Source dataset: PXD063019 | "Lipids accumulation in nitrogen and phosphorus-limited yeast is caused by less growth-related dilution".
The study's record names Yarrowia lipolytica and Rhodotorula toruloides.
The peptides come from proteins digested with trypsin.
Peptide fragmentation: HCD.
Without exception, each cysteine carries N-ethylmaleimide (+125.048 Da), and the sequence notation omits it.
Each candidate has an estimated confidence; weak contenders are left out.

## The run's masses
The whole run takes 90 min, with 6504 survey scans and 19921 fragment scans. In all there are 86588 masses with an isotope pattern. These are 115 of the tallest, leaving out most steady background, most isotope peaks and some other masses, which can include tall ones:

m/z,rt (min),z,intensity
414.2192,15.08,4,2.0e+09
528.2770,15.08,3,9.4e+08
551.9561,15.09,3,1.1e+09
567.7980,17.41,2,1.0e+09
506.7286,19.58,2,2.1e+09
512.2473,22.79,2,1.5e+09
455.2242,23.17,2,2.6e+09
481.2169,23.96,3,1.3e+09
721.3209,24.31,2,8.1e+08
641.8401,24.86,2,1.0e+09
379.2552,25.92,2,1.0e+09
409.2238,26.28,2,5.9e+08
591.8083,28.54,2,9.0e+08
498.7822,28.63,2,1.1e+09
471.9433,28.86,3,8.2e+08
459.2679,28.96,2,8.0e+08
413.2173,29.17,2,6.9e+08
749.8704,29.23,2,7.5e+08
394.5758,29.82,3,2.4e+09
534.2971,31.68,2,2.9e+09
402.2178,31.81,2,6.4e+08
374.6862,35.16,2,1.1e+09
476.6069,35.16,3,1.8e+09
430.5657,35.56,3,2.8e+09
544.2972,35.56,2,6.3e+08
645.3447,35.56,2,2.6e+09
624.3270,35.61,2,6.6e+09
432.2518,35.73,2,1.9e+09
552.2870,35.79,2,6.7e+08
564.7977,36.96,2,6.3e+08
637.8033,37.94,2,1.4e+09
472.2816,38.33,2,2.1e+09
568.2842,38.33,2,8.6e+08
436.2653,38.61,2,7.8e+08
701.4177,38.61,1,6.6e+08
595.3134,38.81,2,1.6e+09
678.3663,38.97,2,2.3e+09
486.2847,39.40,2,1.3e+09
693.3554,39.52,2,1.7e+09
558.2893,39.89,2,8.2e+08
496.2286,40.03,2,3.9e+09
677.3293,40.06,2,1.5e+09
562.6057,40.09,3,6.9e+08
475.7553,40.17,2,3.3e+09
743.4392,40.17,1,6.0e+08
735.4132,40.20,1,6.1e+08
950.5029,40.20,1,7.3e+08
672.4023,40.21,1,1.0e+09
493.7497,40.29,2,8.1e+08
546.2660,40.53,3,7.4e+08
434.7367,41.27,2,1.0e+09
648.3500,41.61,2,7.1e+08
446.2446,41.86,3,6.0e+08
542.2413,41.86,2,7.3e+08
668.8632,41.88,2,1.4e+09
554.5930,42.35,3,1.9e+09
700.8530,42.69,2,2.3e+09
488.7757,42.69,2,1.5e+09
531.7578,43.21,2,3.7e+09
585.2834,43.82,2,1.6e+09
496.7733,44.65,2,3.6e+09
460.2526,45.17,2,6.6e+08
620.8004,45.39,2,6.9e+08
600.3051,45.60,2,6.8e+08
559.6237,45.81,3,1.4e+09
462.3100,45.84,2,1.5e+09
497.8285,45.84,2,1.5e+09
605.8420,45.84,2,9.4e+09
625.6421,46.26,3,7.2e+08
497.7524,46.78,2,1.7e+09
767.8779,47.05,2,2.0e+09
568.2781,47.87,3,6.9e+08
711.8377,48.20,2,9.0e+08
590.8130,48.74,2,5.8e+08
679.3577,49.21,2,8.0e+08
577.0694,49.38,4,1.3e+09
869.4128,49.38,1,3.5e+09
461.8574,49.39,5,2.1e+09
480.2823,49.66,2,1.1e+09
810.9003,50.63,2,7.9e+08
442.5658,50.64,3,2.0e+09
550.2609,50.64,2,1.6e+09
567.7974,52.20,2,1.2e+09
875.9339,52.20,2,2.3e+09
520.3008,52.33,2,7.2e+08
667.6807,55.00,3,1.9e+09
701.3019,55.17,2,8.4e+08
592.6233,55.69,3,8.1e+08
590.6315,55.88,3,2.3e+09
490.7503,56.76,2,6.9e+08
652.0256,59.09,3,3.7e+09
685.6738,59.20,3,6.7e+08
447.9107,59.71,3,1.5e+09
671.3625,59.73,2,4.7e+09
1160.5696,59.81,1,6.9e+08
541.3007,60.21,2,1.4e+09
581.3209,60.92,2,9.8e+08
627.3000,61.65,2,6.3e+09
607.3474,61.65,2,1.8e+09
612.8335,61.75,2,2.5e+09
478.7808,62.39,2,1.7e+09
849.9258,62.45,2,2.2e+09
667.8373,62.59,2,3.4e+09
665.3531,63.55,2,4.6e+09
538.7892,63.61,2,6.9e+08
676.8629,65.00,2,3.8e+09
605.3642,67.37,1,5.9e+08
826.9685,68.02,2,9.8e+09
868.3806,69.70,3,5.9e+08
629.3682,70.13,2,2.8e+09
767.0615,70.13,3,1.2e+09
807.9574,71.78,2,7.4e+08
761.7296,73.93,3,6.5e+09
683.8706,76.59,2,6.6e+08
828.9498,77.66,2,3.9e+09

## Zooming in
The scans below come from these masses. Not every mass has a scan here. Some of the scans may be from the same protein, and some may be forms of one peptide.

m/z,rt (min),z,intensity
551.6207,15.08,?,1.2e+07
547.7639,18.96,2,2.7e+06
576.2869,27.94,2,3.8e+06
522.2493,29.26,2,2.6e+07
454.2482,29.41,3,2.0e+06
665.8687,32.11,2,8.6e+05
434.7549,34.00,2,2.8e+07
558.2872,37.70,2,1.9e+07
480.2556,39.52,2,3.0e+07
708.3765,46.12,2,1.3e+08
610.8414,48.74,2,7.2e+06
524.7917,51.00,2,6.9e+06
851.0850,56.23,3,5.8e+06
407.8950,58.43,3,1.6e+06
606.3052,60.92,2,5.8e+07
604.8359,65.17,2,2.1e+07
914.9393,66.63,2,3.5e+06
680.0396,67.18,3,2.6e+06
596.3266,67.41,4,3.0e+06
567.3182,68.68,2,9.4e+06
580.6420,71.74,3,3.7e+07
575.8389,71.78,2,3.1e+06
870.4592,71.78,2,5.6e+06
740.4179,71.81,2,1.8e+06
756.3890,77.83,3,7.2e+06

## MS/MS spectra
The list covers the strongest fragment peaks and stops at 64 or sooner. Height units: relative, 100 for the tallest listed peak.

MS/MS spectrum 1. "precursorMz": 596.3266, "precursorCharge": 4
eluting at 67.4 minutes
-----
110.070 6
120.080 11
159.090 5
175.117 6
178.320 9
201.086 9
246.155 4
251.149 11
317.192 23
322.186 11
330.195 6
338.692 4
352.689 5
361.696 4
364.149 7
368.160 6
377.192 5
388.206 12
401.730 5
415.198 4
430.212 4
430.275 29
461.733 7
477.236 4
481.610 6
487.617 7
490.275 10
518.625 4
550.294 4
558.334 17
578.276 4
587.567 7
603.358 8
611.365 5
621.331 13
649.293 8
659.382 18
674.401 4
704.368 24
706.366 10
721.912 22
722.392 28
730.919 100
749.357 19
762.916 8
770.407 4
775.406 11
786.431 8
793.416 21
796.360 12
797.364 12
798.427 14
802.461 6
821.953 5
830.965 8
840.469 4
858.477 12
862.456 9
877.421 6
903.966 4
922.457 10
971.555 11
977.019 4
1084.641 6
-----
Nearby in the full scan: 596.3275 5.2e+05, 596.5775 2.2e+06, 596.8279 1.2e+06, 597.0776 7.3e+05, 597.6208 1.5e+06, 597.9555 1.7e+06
Peak labels:
ion	m/z
y1	175.117
y2	246.155
y3	317.192
y4	430.275
y5	558.334
y6	659.382
y6^2	330.195
y8	858.477
y9	971.555
y10	1084.641
y11^2	611.365
y14^2	730.919
y14^3	487.617
y16^2	830.965
b2	251.149
b3	322.186
b5	550.294
b6	621.331
b7	722.392
b7^2	361.696
b8	793.416
b9	922.457
b9^2	461.733
b14^2	706.366
b15^2	762.916
b16^2	798.427
b17^2	862.456
b19^2	977.019
y7-NH3	770.407
y8-H2O	840.469
y14-H2O^2	721.912
y15-H2O^2	786.431
y16-H2O^2	821.953
b7-H2O	704.368
b7-H2O^2	352.689
b8-H2O	775.406
b8-H2O^2	388.206
b18-H2O^2	903.966
int(AE)	201.086
int(PAAH)	377.192
int(PAAHL)	490.275
int(PAAHLL)	603.358
Imm-H	110.070
Best candidate: LHALDATAEPAAHLLAQTQIAAR, 99%

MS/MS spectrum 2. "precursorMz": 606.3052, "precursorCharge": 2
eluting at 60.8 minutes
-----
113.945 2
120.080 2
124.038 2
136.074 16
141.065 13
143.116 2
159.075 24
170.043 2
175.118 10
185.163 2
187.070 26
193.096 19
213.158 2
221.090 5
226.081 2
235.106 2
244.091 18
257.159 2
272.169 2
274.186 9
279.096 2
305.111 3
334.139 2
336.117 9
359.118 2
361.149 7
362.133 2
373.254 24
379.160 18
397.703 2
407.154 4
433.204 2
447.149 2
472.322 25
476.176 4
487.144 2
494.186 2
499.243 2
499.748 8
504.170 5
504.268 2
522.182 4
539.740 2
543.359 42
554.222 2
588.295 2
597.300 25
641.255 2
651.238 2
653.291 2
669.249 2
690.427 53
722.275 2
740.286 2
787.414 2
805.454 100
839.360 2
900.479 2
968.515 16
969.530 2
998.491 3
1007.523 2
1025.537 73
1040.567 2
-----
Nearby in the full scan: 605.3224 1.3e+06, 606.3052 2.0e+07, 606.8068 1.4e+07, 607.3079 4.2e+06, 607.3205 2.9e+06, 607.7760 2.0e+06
Peak labels:
ion	m/z
y1	175.118
y2	274.186
y3	373.254
y4	472.322
y5	543.359
y6	690.427
y7	805.454
y8	968.515
y9	1025.537
b2	187.070
b3	244.091
b4	407.154
b5	522.182
b6	669.249
b7	740.286
b8	839.360
y2-NH3	257.159
y9-H2O	1007.523
y9-H2O^2	504.268
b3-H2O	226.081
b5-H2O	504.170
b6-H2O	651.238
b7-H2O	722.275
a2	159.075
a4	379.160
a5	494.186
a6	641.255
prec-H2O^2	597.300
int(GY-CO)	193.096
int(GY)	221.090
int(YD)	279.096
int(DFA)	334.139
int(GYD)	336.117
int(DFAV)	433.204
Imm-F	120.080
Imm-Y	136.074
Best candidate: GEGYDFAVVVR, 99%

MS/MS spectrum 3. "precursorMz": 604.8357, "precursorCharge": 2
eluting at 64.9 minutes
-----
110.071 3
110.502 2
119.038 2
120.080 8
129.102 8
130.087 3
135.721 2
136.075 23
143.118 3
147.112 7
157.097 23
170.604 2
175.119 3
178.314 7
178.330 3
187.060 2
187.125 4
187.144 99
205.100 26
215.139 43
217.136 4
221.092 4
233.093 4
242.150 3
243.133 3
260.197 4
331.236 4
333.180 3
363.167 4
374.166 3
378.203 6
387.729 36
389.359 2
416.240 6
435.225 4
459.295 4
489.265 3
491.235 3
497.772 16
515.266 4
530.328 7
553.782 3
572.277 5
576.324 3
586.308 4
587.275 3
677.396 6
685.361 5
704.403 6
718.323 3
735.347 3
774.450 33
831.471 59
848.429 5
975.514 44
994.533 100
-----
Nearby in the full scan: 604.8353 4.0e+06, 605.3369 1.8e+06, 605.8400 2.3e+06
Peak labels:
ion	m/z
y1	147.112
y2	260.197
y3	331.236
y4	459.295
y5	530.328
y6	677.396
y7	774.450
y7^2	387.729
y8	831.471
y8^2	416.240
y9	994.533
y9^2	497.772
b2	215.139
b3	378.203
b4	435.225
y1-H2O	129.102
y1-NH3	130.087
a2	187.144
int(YG)	221.092
Imm-F	120.080
Imm-Y	136.075
Best candidate: TLYGPFAQAIK, 99%

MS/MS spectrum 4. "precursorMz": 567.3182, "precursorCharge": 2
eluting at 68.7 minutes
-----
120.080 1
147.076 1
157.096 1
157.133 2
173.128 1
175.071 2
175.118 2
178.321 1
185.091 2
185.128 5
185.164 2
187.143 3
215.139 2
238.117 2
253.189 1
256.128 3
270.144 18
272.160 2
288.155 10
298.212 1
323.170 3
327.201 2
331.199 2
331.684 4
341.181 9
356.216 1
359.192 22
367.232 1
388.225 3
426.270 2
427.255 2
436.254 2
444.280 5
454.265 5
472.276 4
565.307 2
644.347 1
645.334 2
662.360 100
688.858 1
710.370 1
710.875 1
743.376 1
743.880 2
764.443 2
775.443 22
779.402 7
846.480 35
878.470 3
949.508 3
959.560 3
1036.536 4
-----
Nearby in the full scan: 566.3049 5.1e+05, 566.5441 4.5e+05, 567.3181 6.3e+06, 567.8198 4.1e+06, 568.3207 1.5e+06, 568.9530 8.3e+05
Peak labels:
ion	m/z
y1	175.118
y5	565.307
y6	662.360
y6^2	331.684
y7	775.443
y7^2	388.225
y8	846.480
y9	959.560
b2	175.071
b3	288.155
b4	359.192
b5	472.276
y6-H2O	644.347
y6-NH3	645.334
y6-NH3^2	323.170
b3-H2O	270.144
b4-H2O	341.181
b5-H2O	454.265
a2	147.076
a4	331.199
a5	444.280
int(GV)	157.096
int(IA-CO)	157.133
int(PS)	185.091
int(IA)	185.128
int(SIA)	272.160
int(IAL)	298.212
Imm-F	120.080
Best candidate: SSIALPSFGVR, 99%

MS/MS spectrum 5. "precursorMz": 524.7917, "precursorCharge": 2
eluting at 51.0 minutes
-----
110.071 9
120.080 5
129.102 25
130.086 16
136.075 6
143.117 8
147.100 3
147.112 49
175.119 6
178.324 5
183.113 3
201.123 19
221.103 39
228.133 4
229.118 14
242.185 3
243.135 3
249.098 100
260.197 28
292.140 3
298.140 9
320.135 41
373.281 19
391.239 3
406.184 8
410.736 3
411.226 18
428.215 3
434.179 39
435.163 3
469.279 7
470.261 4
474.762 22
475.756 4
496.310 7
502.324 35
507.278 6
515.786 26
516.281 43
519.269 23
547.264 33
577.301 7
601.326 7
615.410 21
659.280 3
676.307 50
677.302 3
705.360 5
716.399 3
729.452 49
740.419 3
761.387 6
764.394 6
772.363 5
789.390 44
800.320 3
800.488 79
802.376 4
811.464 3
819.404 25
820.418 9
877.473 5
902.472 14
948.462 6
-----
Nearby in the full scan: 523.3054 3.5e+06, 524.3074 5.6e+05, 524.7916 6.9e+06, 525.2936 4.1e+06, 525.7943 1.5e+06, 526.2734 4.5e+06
Peak labels:
ion	m/z
y1	147.112
y2	260.197
y3	373.281
y4	502.324
y5	615.410
y6	729.452
y7	800.488
y8^2	469.279
b2	249.098
b3	320.135
b4	434.179
b5	547.264
b6	676.307
b7	789.390
b8	902.472
y1-H2O	129.102
y1-NH3	130.086
y2-H2O	242.185
b6-NH3	659.280
b7-NH3	772.363
a2	221.103
a3	292.140
a4	406.184
a5	519.269
prec-H2O^2	515.786
prec-NH3^2	516.281
int(NI)	228.133
int(IE)	243.135
int(ANIE)	428.215
int(NIEL)	470.261
Imm-H	110.071
Best candidate: [-17.0265]-QHANIELLK, 99%

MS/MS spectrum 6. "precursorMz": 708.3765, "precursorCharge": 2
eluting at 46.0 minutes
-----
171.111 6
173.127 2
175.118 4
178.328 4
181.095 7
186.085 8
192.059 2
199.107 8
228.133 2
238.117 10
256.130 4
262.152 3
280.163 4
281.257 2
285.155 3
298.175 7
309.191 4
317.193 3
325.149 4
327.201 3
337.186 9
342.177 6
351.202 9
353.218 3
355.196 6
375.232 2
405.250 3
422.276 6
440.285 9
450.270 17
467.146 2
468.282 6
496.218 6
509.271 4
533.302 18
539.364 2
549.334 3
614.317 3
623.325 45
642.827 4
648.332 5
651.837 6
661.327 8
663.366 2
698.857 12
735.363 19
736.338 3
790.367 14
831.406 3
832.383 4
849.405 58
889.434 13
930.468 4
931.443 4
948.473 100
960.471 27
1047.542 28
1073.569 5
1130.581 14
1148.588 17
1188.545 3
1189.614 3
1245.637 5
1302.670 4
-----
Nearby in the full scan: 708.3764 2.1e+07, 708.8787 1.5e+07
Peak labels:
ion	m/z
y1	175.118
y2	262.152
y3	375.232
y5	533.302
y6	648.332
y7	735.363
y8	849.405
y9	948.473
y10	1047.542
y11	1148.588
y12	1245.637
y12^2	623.325
y13	1302.670
y13^2	651.837
b2	171.111
b5	468.282
y8-H2O	831.406
y8-NH3	832.383
y9-H2O	930.468
y9-NH3	931.443
y11-H2O	1130.581
y12-H2O^2	614.317
y13-H2O^2	642.827
b4-H2O	351.202
b5-H2O	450.270
b6-H2O	549.334
a5	440.285
int(PT-H2O)	181.095
int(PT)	199.107
int(GPT-H2O)	238.117
int(GPT)	256.130
int(PTV-H2O)	280.163
int(PTV)	298.175
int(GPTV)	355.196
Best candidate: LGPTVVNSDGTLSR, 99%
Likely co-fragmented peptide: ANVGIAVEGATDAAR (2+), giving b2 186.085, b3 285.155, y3 317.193, b4 342.177, y7 661.327, y8 790.367, y9 889.434, y10 960.471

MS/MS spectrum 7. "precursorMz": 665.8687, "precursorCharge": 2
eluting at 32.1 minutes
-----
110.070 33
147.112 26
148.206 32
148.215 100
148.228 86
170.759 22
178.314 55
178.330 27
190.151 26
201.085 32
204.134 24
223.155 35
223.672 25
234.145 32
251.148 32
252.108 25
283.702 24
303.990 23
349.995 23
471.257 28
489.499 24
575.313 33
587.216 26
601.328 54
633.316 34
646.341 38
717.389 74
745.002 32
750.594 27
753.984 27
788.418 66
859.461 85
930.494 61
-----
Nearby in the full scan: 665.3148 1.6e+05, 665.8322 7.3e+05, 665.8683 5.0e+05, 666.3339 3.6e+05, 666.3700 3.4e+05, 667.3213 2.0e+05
Peak labels: no ion series assigned
Best candidate: unassigned

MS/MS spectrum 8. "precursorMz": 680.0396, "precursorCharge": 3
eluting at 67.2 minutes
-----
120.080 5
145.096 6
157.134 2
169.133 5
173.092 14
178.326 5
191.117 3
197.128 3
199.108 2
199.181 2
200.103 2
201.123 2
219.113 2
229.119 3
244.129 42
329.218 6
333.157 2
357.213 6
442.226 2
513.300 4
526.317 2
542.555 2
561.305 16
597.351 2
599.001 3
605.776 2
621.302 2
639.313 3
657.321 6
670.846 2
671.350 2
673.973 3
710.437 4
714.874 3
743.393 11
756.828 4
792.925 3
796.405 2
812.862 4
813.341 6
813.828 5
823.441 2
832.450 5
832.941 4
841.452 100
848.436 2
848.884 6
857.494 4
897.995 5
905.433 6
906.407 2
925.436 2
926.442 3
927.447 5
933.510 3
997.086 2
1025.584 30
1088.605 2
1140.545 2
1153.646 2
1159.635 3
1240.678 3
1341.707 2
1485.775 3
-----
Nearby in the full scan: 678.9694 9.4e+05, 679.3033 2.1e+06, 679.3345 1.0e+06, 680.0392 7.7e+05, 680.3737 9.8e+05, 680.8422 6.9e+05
Peak labels:
ion	m/z
y4	526.317
y5	597.351
y6	710.437
y7	857.494
y9	1025.584
y9^2	513.300
y10	1153.646
y11	1240.678
y12	1341.707
y13^2	714.874
y14	1485.775
y14^2	743.393
y15^2	792.925
y16^2	841.452
y17^2	897.995
y17^3	599.001
y18^2	933.510
b2	173.092
b3	244.129
b4	357.213
y16-H2O^2	832.450
y16-NH3^2	832.941
a2	145.096
a4	329.218
int(PV-CO)	169.133
int(AF-CO)	191.117
int(PV)	197.128
int(AF)	219.113
int(PVGST)	442.226
Imm-F	120.080
Best candidate: TAALPVGSTSQPAFLATHLR, 99%

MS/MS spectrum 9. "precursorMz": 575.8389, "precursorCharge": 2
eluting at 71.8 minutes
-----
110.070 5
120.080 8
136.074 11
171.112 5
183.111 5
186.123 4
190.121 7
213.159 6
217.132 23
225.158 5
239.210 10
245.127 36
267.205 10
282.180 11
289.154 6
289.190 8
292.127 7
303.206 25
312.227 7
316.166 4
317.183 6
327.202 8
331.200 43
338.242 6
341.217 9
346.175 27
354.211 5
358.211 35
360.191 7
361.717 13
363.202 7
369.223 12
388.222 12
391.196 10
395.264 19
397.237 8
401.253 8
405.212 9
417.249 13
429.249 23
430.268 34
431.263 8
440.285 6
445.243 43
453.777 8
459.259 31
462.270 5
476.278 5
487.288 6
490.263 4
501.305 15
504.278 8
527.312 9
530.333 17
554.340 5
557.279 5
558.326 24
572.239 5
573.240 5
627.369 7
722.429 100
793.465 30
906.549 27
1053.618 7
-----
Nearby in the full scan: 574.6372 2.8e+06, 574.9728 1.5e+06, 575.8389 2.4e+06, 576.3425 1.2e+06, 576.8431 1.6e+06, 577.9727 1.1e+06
Peak labels:
ion	m/z
y3	369.223
y5	554.340
y7	722.429
y7^2	361.717
y8	793.465
y8^2	397.237
y9	906.549
y9^2	453.777
y10	1053.618
y10^2	527.312
b2	245.127
b3	358.211
b4	429.249
a2	217.132
a4	401.253
int(LAP)	282.180
int(PAGK)	354.211
Imm-F	120.080
Best candidate: PFLAPAGKPPR, 99%

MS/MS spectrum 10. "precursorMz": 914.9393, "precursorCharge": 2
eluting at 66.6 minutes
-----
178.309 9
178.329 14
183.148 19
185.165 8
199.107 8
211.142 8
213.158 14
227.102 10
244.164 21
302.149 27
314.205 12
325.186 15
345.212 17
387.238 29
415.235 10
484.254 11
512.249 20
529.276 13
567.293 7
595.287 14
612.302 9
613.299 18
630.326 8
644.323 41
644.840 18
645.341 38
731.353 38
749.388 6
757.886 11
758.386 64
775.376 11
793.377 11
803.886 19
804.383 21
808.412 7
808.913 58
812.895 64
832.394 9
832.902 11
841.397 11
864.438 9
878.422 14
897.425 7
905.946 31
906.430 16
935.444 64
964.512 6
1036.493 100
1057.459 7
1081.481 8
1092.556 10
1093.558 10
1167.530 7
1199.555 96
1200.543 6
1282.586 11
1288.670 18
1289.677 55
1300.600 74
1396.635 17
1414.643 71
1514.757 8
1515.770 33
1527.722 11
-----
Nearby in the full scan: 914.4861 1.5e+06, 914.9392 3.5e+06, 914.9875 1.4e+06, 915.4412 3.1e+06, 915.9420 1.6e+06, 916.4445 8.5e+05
Peak labels:
ion	m/z
y2	244.164
y3	345.212
y6	644.323
y7	731.353
y8	878.422
y9	935.444
y10	1036.493
y11	1199.555
y12	1300.600
y13	1414.643
y14	1527.722
y15^2	812.895
y16^2	841.397
b3	302.149
b4	415.235
b5	529.276
b6	630.326
b7	793.377
y13-H2O	1396.635
y15-H2O^2	803.886
y15-NH3^2	804.383
y16-H2O^2	832.394
y16-NH3^2	832.902
b5-NH3	512.249
b6-NH3	613.299
b7-H2O	775.376
b10-NH3	1081.481
b11-H2O	1167.530
a4	387.238
prec-NH3^2	906.430
int(PL-CO)	183.148
int(TP)	199.107
int(PL)	211.142
int(PLN)	325.186
Best candidate: FGPLNTYTGFSPSDTPK, 99%

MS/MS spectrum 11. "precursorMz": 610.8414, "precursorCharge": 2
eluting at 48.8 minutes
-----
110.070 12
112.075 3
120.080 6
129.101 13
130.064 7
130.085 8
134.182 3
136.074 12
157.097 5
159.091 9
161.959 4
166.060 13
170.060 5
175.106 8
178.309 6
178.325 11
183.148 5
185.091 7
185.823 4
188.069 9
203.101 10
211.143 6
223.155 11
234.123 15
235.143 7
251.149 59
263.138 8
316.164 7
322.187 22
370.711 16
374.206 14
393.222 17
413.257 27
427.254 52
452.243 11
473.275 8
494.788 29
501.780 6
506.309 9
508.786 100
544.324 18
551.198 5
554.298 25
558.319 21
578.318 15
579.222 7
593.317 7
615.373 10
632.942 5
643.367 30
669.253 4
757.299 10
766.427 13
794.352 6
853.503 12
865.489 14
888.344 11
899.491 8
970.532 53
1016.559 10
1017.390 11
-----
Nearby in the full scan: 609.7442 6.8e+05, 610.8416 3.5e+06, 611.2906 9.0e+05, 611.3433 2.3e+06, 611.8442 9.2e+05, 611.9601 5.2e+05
Peak labels:
ion	m/z
y5	578.318
y8	899.491
y9	970.532
y10^2	554.298
b2	251.149
b3	322.187
b4	393.222
b5	506.309
b6	643.367
b7^2	370.711
b8	853.503
b8^2	427.254
b9	1016.559
b9^2	508.786
b10^2	558.319
a2	223.155
a6	615.373
int(PL-CO)	183.148
int(PL)	211.143
int(YV-CO)	235.143
int(YV)	263.138
int(PLY)	374.206
int(PLYV)	473.275
Imm-H	110.070
Imm-Y	136.074
Best candidate: LHAALHPLYVS, 99%

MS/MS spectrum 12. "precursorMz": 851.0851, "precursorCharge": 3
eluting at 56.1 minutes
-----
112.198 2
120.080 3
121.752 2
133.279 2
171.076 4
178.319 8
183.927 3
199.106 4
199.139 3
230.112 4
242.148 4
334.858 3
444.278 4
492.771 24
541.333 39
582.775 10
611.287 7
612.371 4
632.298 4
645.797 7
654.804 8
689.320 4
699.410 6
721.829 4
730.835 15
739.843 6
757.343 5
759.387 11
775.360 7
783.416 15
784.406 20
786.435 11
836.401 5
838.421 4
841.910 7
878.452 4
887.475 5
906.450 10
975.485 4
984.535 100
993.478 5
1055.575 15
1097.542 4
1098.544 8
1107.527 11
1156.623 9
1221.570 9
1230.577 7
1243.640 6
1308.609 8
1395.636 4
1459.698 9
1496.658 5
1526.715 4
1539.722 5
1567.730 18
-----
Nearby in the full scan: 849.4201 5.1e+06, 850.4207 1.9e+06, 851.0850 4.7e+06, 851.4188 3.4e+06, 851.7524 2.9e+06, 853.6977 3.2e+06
Peak labels:
ion	m/z
y4	444.278
y5	541.333
y6	612.371
y7	699.410
y8	786.435
y9	887.475
y10	984.535
y10^2	492.771
y11	1055.575
y12	1156.623
y13	1243.640
b7	759.387
b8	906.450
b9	993.478
b10	1107.527
b11^2	582.775
b12	1221.570
b12^2	611.287
b13	1308.609
b13^2	654.804
b14	1395.636
b15	1496.658
b16	1567.730
b9-H2O	975.485
b13-H2O^2	645.797
b14-H2O^2	689.320
b15-H2O^2	739.843
b16-H2O^2	775.360
a8	878.452
a16	1539.722
int(PT)	199.106
Imm-F	120.080
Best candidate: RPSLSSMFSNGGSSTAPTSSAPPSIK, 99%

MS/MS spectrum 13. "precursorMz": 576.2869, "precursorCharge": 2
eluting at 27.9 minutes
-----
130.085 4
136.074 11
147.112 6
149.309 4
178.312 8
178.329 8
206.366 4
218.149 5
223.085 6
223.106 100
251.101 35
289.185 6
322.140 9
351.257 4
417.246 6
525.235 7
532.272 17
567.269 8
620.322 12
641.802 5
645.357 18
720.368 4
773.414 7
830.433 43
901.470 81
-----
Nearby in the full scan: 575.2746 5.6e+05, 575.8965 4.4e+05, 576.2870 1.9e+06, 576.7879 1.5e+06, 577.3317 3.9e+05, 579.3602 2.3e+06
Peak labels:
ion	m/z
y1	147.112
y2	218.149
y3	289.185
y4	417.246
y5	532.272
y6	645.357
y7	773.414
y8	830.433
y9	901.470
b2	251.101
b3	322.140
y1-NH3	130.085
a2	223.106
Imm-Y	136.074
Best candidate: SYAGQIDQAAK, 99%

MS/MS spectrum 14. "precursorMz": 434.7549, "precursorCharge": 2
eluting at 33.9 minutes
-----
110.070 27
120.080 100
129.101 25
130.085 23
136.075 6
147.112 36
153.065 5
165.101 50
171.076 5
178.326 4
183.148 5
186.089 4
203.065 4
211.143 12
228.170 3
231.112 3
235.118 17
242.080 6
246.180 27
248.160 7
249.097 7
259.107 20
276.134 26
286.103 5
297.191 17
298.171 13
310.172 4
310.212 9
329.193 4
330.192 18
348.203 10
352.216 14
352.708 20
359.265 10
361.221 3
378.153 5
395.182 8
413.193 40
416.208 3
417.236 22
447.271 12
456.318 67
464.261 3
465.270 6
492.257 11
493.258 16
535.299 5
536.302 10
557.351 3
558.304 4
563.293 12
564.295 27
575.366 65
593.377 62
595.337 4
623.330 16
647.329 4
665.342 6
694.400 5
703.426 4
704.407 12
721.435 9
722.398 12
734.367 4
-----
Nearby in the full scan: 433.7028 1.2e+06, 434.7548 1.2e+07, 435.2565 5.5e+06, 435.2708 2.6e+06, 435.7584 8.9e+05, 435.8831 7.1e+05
Peak labels: no ion series assigned
Best candidate: no peptide assigned

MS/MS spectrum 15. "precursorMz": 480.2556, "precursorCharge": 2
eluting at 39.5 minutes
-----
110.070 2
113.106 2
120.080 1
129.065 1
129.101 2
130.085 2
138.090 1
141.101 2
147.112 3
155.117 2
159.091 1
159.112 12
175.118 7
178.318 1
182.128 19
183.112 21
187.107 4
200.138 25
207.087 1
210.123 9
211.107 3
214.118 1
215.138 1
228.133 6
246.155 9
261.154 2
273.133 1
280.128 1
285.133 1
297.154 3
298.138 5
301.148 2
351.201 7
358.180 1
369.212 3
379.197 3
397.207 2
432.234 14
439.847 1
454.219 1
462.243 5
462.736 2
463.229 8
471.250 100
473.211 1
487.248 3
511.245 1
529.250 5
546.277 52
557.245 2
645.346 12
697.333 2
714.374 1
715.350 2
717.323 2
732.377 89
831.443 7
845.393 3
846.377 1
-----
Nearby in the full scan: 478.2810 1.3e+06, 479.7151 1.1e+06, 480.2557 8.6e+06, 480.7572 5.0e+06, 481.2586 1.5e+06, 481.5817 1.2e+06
Peak labels:
ion	m/z
y1	175.118
y2	246.155
y3	432.234
y4	546.277
y5	645.346
y6	732.377
y7	831.443
b2	228.133
y4-NH3	529.250
y6-H2O	714.374
y6-NH3	715.350
y6-NH3^2	358.180
b2-H2O	210.123
b2-NH3	211.107
b3-H2O	297.154
b3-NH3	298.138
b4-NH3	397.207
b5-NH3	511.245
b6-NH3	697.333
a2	200.138
prec-H2O^2	471.250
int(VS-CO)	159.112
int(VS)	187.107
int(VN)	214.118
int(SVN)	301.148
Imm-W	159.091
Best candidate: QVSVNWAR, 99%

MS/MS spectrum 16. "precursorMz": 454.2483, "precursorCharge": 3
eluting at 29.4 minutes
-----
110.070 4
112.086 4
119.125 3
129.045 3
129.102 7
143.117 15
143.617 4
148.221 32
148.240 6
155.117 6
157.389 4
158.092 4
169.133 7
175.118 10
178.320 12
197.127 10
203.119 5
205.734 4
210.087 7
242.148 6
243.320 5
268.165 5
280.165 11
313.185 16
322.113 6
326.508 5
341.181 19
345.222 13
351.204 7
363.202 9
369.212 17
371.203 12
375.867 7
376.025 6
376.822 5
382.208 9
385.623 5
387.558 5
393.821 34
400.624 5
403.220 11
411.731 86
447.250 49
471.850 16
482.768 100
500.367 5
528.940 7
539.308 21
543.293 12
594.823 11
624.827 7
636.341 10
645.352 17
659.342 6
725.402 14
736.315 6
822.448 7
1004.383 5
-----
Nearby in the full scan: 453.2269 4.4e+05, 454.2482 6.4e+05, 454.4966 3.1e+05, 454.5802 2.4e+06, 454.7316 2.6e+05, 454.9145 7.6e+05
Peak labels: no ion series assigned
Best candidate: not identified

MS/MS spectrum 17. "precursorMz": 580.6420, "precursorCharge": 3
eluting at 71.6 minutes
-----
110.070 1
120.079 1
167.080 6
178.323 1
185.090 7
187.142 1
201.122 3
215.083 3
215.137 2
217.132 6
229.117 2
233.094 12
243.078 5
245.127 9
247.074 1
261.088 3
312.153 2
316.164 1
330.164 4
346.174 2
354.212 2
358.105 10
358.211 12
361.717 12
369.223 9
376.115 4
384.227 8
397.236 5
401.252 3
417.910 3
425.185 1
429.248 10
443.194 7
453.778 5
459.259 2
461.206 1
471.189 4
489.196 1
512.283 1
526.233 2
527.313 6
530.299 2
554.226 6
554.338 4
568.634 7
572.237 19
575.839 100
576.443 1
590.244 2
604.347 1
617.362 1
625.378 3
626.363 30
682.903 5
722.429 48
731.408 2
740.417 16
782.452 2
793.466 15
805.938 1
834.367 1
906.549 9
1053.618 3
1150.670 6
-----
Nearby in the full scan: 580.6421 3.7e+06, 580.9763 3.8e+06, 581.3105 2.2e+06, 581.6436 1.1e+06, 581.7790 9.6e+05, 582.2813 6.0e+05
Compared with scan 9, this peptide measures about 589.24 Da heavier. Recurring here: that scan's y7, y7^2, y8, y8^2, y9, y9^2, y10 and y10^2. Moved by the same mass: that scan's b2 to 834.367 (b7 here).
Peak labels:
ion	m/z
y3	369.223
y5	554.338
y6	625.378
y7	722.429
y7^2	361.717
y8	793.466
y8^2	397.236
y9	906.549
y9^2	453.778
y10	1053.618
y10^2	527.313
y11	1150.670
y11^2	575.839
y12^2	626.363
y13^2	682.903
y14^2	740.417
y15^2	805.938
b2	261.088
b3	376.115
b4	489.196
b5	590.244
b7	834.367
y12-H2O^2	617.362
y14-H2O^2	731.408
b2-H2O	243.078
b3-H2O	358.105
b4-H2O	471.189
b5-H2O	572.237
a2	233.094
a4	461.206
int(LT-CO)	187.142
int(DL-CO)	201.122
int(LT)	215.137
int(PF-CO)	217.132
int(DL)	229.117
int(PF)	245.127
int(MD)	247.074
int(DLT-H2O)	312.153
int(DLT)	330.164
int(TPF)	346.174
int(PAGK)	354.212
int(PFL)	358.211
int(PFLA)	429.248
int(LTPF)	459.259
Imm-F	120.079
Best candidate: EMDLTPFLAPAGKPPR, 99%

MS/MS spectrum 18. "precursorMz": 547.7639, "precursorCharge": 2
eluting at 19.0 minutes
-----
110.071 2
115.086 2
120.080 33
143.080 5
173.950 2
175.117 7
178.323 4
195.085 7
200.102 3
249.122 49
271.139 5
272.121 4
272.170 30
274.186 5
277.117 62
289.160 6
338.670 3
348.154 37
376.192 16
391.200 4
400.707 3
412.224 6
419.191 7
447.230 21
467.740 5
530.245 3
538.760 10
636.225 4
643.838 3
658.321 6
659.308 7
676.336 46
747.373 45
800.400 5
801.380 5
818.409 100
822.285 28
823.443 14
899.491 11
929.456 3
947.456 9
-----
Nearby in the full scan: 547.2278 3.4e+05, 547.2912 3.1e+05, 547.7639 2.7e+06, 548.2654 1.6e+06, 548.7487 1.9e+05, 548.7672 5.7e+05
Peak labels:
ion	m/z
y1	175.117
y3	289.160
y4	376.192
y5	447.230
y7	676.336
y7^2	338.670
y8	747.373
y9	818.409
y10	947.456
b2	277.117
b3	348.154
b4	419.191
y7-H2O	658.321
y7-NH3	659.308
y9-H2O	800.400
y9-NH3	801.380
y9-H2O^2	400.707
a2	249.122
prec-H2O^2	538.760
int(AA-CO)	115.086
int(AA)	143.080
int(AQ)	200.102
int(AAQ)	271.139
int(EAA)	272.121
Imm-F	120.080
Best candidate: FEAAQTASGGR, 99%

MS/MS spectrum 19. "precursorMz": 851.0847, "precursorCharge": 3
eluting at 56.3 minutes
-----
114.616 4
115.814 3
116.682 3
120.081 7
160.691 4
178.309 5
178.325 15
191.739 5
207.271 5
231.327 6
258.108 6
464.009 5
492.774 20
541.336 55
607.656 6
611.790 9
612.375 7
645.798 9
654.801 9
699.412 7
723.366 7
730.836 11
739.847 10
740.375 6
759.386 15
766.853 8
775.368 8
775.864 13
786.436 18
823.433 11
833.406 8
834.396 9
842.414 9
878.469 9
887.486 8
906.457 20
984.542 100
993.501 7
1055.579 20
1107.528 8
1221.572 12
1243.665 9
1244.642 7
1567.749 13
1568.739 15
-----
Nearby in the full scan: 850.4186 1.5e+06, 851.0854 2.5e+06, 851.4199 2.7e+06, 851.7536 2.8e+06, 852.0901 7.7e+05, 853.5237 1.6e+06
The same precursor as scan 12 and at about the same time. Shared peaks include scan 12's y6, y7, y8, y9, y10, y10^2, y11 and y13.
Peak labels:
ion	m/z
y5	541.336
y6	612.375
y7	699.412
y8	786.436
y9	887.486
y10	984.542
y10^2	492.774
y11	1055.579
y13	1243.665
b7	759.386
b8	906.457
b9	993.501
b10	1107.528
b12	1221.572
b13^2	654.801
b13-H2O^2	645.798
b15-H2O^2	739.847
b16-H2O^2	775.368
b16-NH3^2	775.864
Imm-F	120.081
Best candidate: RPSLSSMFSNGGSSTAPTSSAPPSIK, 99%

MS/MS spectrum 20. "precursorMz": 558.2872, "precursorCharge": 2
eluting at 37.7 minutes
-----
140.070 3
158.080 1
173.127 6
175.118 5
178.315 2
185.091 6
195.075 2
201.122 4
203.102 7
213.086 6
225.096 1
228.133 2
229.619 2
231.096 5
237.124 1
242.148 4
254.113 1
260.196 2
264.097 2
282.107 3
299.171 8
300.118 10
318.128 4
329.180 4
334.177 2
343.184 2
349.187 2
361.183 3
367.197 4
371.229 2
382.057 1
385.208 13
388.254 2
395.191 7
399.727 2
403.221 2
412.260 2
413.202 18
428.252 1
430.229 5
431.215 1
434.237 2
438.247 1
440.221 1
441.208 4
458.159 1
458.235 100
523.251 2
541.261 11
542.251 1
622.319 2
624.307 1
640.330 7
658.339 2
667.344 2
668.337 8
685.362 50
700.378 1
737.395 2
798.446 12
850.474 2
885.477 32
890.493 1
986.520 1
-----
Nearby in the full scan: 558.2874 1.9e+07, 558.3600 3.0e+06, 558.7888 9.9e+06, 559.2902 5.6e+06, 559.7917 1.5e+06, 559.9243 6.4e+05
Peak labels:
ion	m/z
y1	175.118
y3	361.183
y4	458.235
y6	685.362
y6^2	343.184
y7	798.446
y7^2	399.727
y8	885.477
y9	986.520
b2	231.096
b3	318.128
b4	431.215
b6	658.339
y4-H2O	440.221
y4-NH3	441.208
y6-H2O	667.344
y6-NH3	668.337
y6-H2O^2	334.177
y8-H2O^2	434.237
b2-H2O	213.086
b3-H2O	300.118
b4-H2O	413.202
b5-H2O	541.261
b6-H2O	640.330
a2	203.102
a4	403.221
int(SL-CO)	173.127
int(SL)	201.122
int(QV)	228.133
int(LQ)	242.148
int(SLQ)	329.180
int(SLQV)	428.252
int(TSLQ)	430.229
Best candidate: ETSLQVPGER, 99%

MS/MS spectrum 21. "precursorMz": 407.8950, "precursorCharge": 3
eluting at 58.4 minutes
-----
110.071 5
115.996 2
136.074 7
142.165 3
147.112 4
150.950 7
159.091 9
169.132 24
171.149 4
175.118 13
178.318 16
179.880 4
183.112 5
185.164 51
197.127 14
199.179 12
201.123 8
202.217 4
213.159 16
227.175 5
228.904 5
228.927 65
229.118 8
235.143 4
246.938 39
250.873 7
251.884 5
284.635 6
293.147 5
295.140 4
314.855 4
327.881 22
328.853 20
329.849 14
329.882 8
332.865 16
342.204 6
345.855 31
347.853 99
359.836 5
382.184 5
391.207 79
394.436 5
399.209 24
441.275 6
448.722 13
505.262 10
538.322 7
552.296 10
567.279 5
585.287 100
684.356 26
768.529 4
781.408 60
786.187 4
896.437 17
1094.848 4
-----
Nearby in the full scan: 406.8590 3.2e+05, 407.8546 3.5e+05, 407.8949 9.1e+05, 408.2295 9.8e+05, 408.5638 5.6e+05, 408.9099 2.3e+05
Peak labels:
ion	m/z
y1	175.118
y3	399.209
y4	585.287
y4^2	293.147
y5	684.356
y6	781.408
y6^2	391.207
y7	896.437
y7^2	448.722
y8^2	505.262
b2	213.159
b5	538.322
y3-NH3	382.184
y4-H2O	567.279
y4-NH3^2	284.635
a2	185.164
int(PV-CO)	169.132
int(PV)	197.127
int(LL-CO)	199.179
int(LD-CO)	201.123
int(LL)	227.175
int(LD)	229.118
int(LLD)	342.204
Imm-H	110.071
Imm-W	159.091
Best candidate: VLLDPVWSHR, 99%

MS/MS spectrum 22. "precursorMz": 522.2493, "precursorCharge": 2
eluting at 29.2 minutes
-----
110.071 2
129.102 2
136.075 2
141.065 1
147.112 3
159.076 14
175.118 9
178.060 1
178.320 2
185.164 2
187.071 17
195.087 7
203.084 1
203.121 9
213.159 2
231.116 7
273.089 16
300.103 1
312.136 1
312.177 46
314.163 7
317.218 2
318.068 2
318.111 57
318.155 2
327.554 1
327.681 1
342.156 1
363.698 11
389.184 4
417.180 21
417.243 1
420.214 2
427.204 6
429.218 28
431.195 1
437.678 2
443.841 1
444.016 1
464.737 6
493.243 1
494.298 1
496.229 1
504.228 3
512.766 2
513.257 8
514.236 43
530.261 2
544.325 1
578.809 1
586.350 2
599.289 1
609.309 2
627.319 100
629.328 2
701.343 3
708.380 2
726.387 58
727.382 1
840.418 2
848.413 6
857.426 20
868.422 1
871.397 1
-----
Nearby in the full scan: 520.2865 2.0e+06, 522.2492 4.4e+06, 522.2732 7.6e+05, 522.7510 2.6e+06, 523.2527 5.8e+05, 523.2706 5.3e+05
Peak labels:
ion	m/z
y1	175.118
y2	312.177
y3	427.204
y4	514.236
y5	627.319
y5^2	314.163
y6	726.387
y6^2	363.698
y7	857.426
y7^2	429.218
y8^2	464.737
b2	187.071
b3	318.111
b4	417.180
b5	530.261
y4-H2O	496.229
y5-H2O	609.309
y6-H2O	708.380
y7-H2O^2	420.214
b3-H2O	300.103
b6-H2O	599.289
a2	159.076
a4	389.184
int(VL-CO)	185.164
int(AM)	203.084
int(MV-CO)	203.121
int(VL)	213.159
int(MV)	231.116
Imm-H	110.071
Best candidate: DAMVLSDHR, 99%

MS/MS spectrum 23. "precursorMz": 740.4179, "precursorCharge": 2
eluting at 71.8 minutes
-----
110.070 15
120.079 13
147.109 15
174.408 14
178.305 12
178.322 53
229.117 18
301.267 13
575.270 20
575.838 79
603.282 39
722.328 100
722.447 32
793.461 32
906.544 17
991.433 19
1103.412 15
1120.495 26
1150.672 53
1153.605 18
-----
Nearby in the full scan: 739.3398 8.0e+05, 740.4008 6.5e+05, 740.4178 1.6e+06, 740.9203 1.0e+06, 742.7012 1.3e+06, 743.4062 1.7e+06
Against scan 17, the neutral mass is about 260.08 Da lighter. The peaks in common include scan 17's y8, y9, y11 and y11^2. Shifted by that mass: scan 17's b4 to 229.117 (b2 here).
Peak labels:
ion	m/z
y8	793.461
y9	906.544
y11	1150.672
y11^2	575.838
b2	229.117
Imm-F	120.079
Best candidate: DLTPFLAPAGKPPR, 90%

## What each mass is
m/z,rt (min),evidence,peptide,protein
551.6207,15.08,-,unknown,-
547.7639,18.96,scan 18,FEAAQTASGGR,Endonuclease/exonuclease/phosphatase (A0A2T0AH83)
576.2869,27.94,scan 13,SYAGQIDQAAK,COP9 signalosome complex subunit (A0A0K3CAN0)
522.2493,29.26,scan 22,DAMVLSDHR,Endonuclease/exonuclease/phosphatase (A0A2T0AH83)
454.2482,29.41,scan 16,unknown,-
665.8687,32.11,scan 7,unknown,-
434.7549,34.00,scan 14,unknown,-
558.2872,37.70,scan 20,ETSLQVPGER,ubiquitinyl hydrolase 1 (A0A0K3C824)
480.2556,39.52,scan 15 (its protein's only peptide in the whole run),QVSVNWAR,J domain-containing protein (A0A0K3CKN5) (rests on one peptide)
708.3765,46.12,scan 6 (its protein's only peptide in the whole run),LGPTVVNSDGTLSR,Fungal specific transcription factor (A0A511KQ21) (rests on one peptide)
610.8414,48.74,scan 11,LHAALHPLYVS,SEY1
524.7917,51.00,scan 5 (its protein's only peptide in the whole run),[-17.0265]-QHANIELLK,Spindle assembly checkpoint component MAD1 (A0A0K3CC21) (rests on one peptide)
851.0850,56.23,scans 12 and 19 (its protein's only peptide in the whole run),RPSLSSMFSNGGSSTAPTSSAPPSIK,a variant or close relative of FGENESH: predicted gene_2.118 protein (A0A0K3C8A0) (rests on one peptide)
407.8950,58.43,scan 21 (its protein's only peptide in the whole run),VLLDPVWSHR,Metallo-beta-lactamase domain-containing protein (A0A0K3CKH4) (rests on one peptide)
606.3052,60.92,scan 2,GEGYDFAVVVR,SEY1
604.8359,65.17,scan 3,TLYGPFAQAIK,COP9 signalosome complex subunit (A0A0K3CAN0)
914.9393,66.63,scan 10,FGPLNTYTGFSPSDTPK,Endonuclease/exonuclease/phosphatase (A0A2T0AH83)
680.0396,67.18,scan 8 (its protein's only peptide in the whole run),TAALPVGSTSQPAFLATHLR,Proteophosphoglycan 5 (A0A2T0A1G0) (rests on one peptide)
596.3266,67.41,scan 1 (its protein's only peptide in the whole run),LHALDATAEPAAHLLAQTQIAAR,Putative 20S cyclosome subunit BimA/Nuc2/Cdc27 (A0A0K3CGU5) (rests on one peptide)
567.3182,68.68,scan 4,SSIALPSFGVR,ubiquitinyl hydrolase 1 (A0A0K3C824)
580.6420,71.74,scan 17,EMDLTPFLAPAGKPPR,ubiquitinyl hydrolase 1 (A0A0K3C824)
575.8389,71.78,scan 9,PFLAPAGKPPR,ubiquitinyl hydrolase 1 (A0A0K3C824)
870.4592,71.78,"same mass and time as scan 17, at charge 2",EMDLTPFLAPAGKPPR,ubiquitinyl hydrolase 1 (A0A0K3C824)
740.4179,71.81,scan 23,DLTPFLAPAGKPPR,ubiquitinyl hydrolase 1 (A0A0K3C824)
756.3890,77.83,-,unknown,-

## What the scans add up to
- Scans 2 and 11: 2 peptides of Protein SEY1 (SEY1, A0A2S9ZWW7). These scans cover residues 429-439 and 462-472 of its 851 residues.
- Scans 3 and 13: 2 peptides of COP9 signalosome complex subunit (FGENESH: predicted gene_2.635, A0A0K3CAN0). These scans cover residues 8-18 and 312-322 of its 496 residues.
- Scans 4, 9, 17, 20 and 23: 5 peptides of ubiquitinyl hydrolase 1 (FGENESH: predicted gene_3.166, A0A0K3C824). These scans cover residues 5-15, 403-412 and 901-916 of its 1101 residues.
- Scans 10, 18 and 22: 3 peptides of Endonuclease/exonuclease/phosphatase (AAT19DRAFT_8423, A0A2T0AH83). These scans cover residues 301-311, 337-353 and 410-418 of its 429 residues.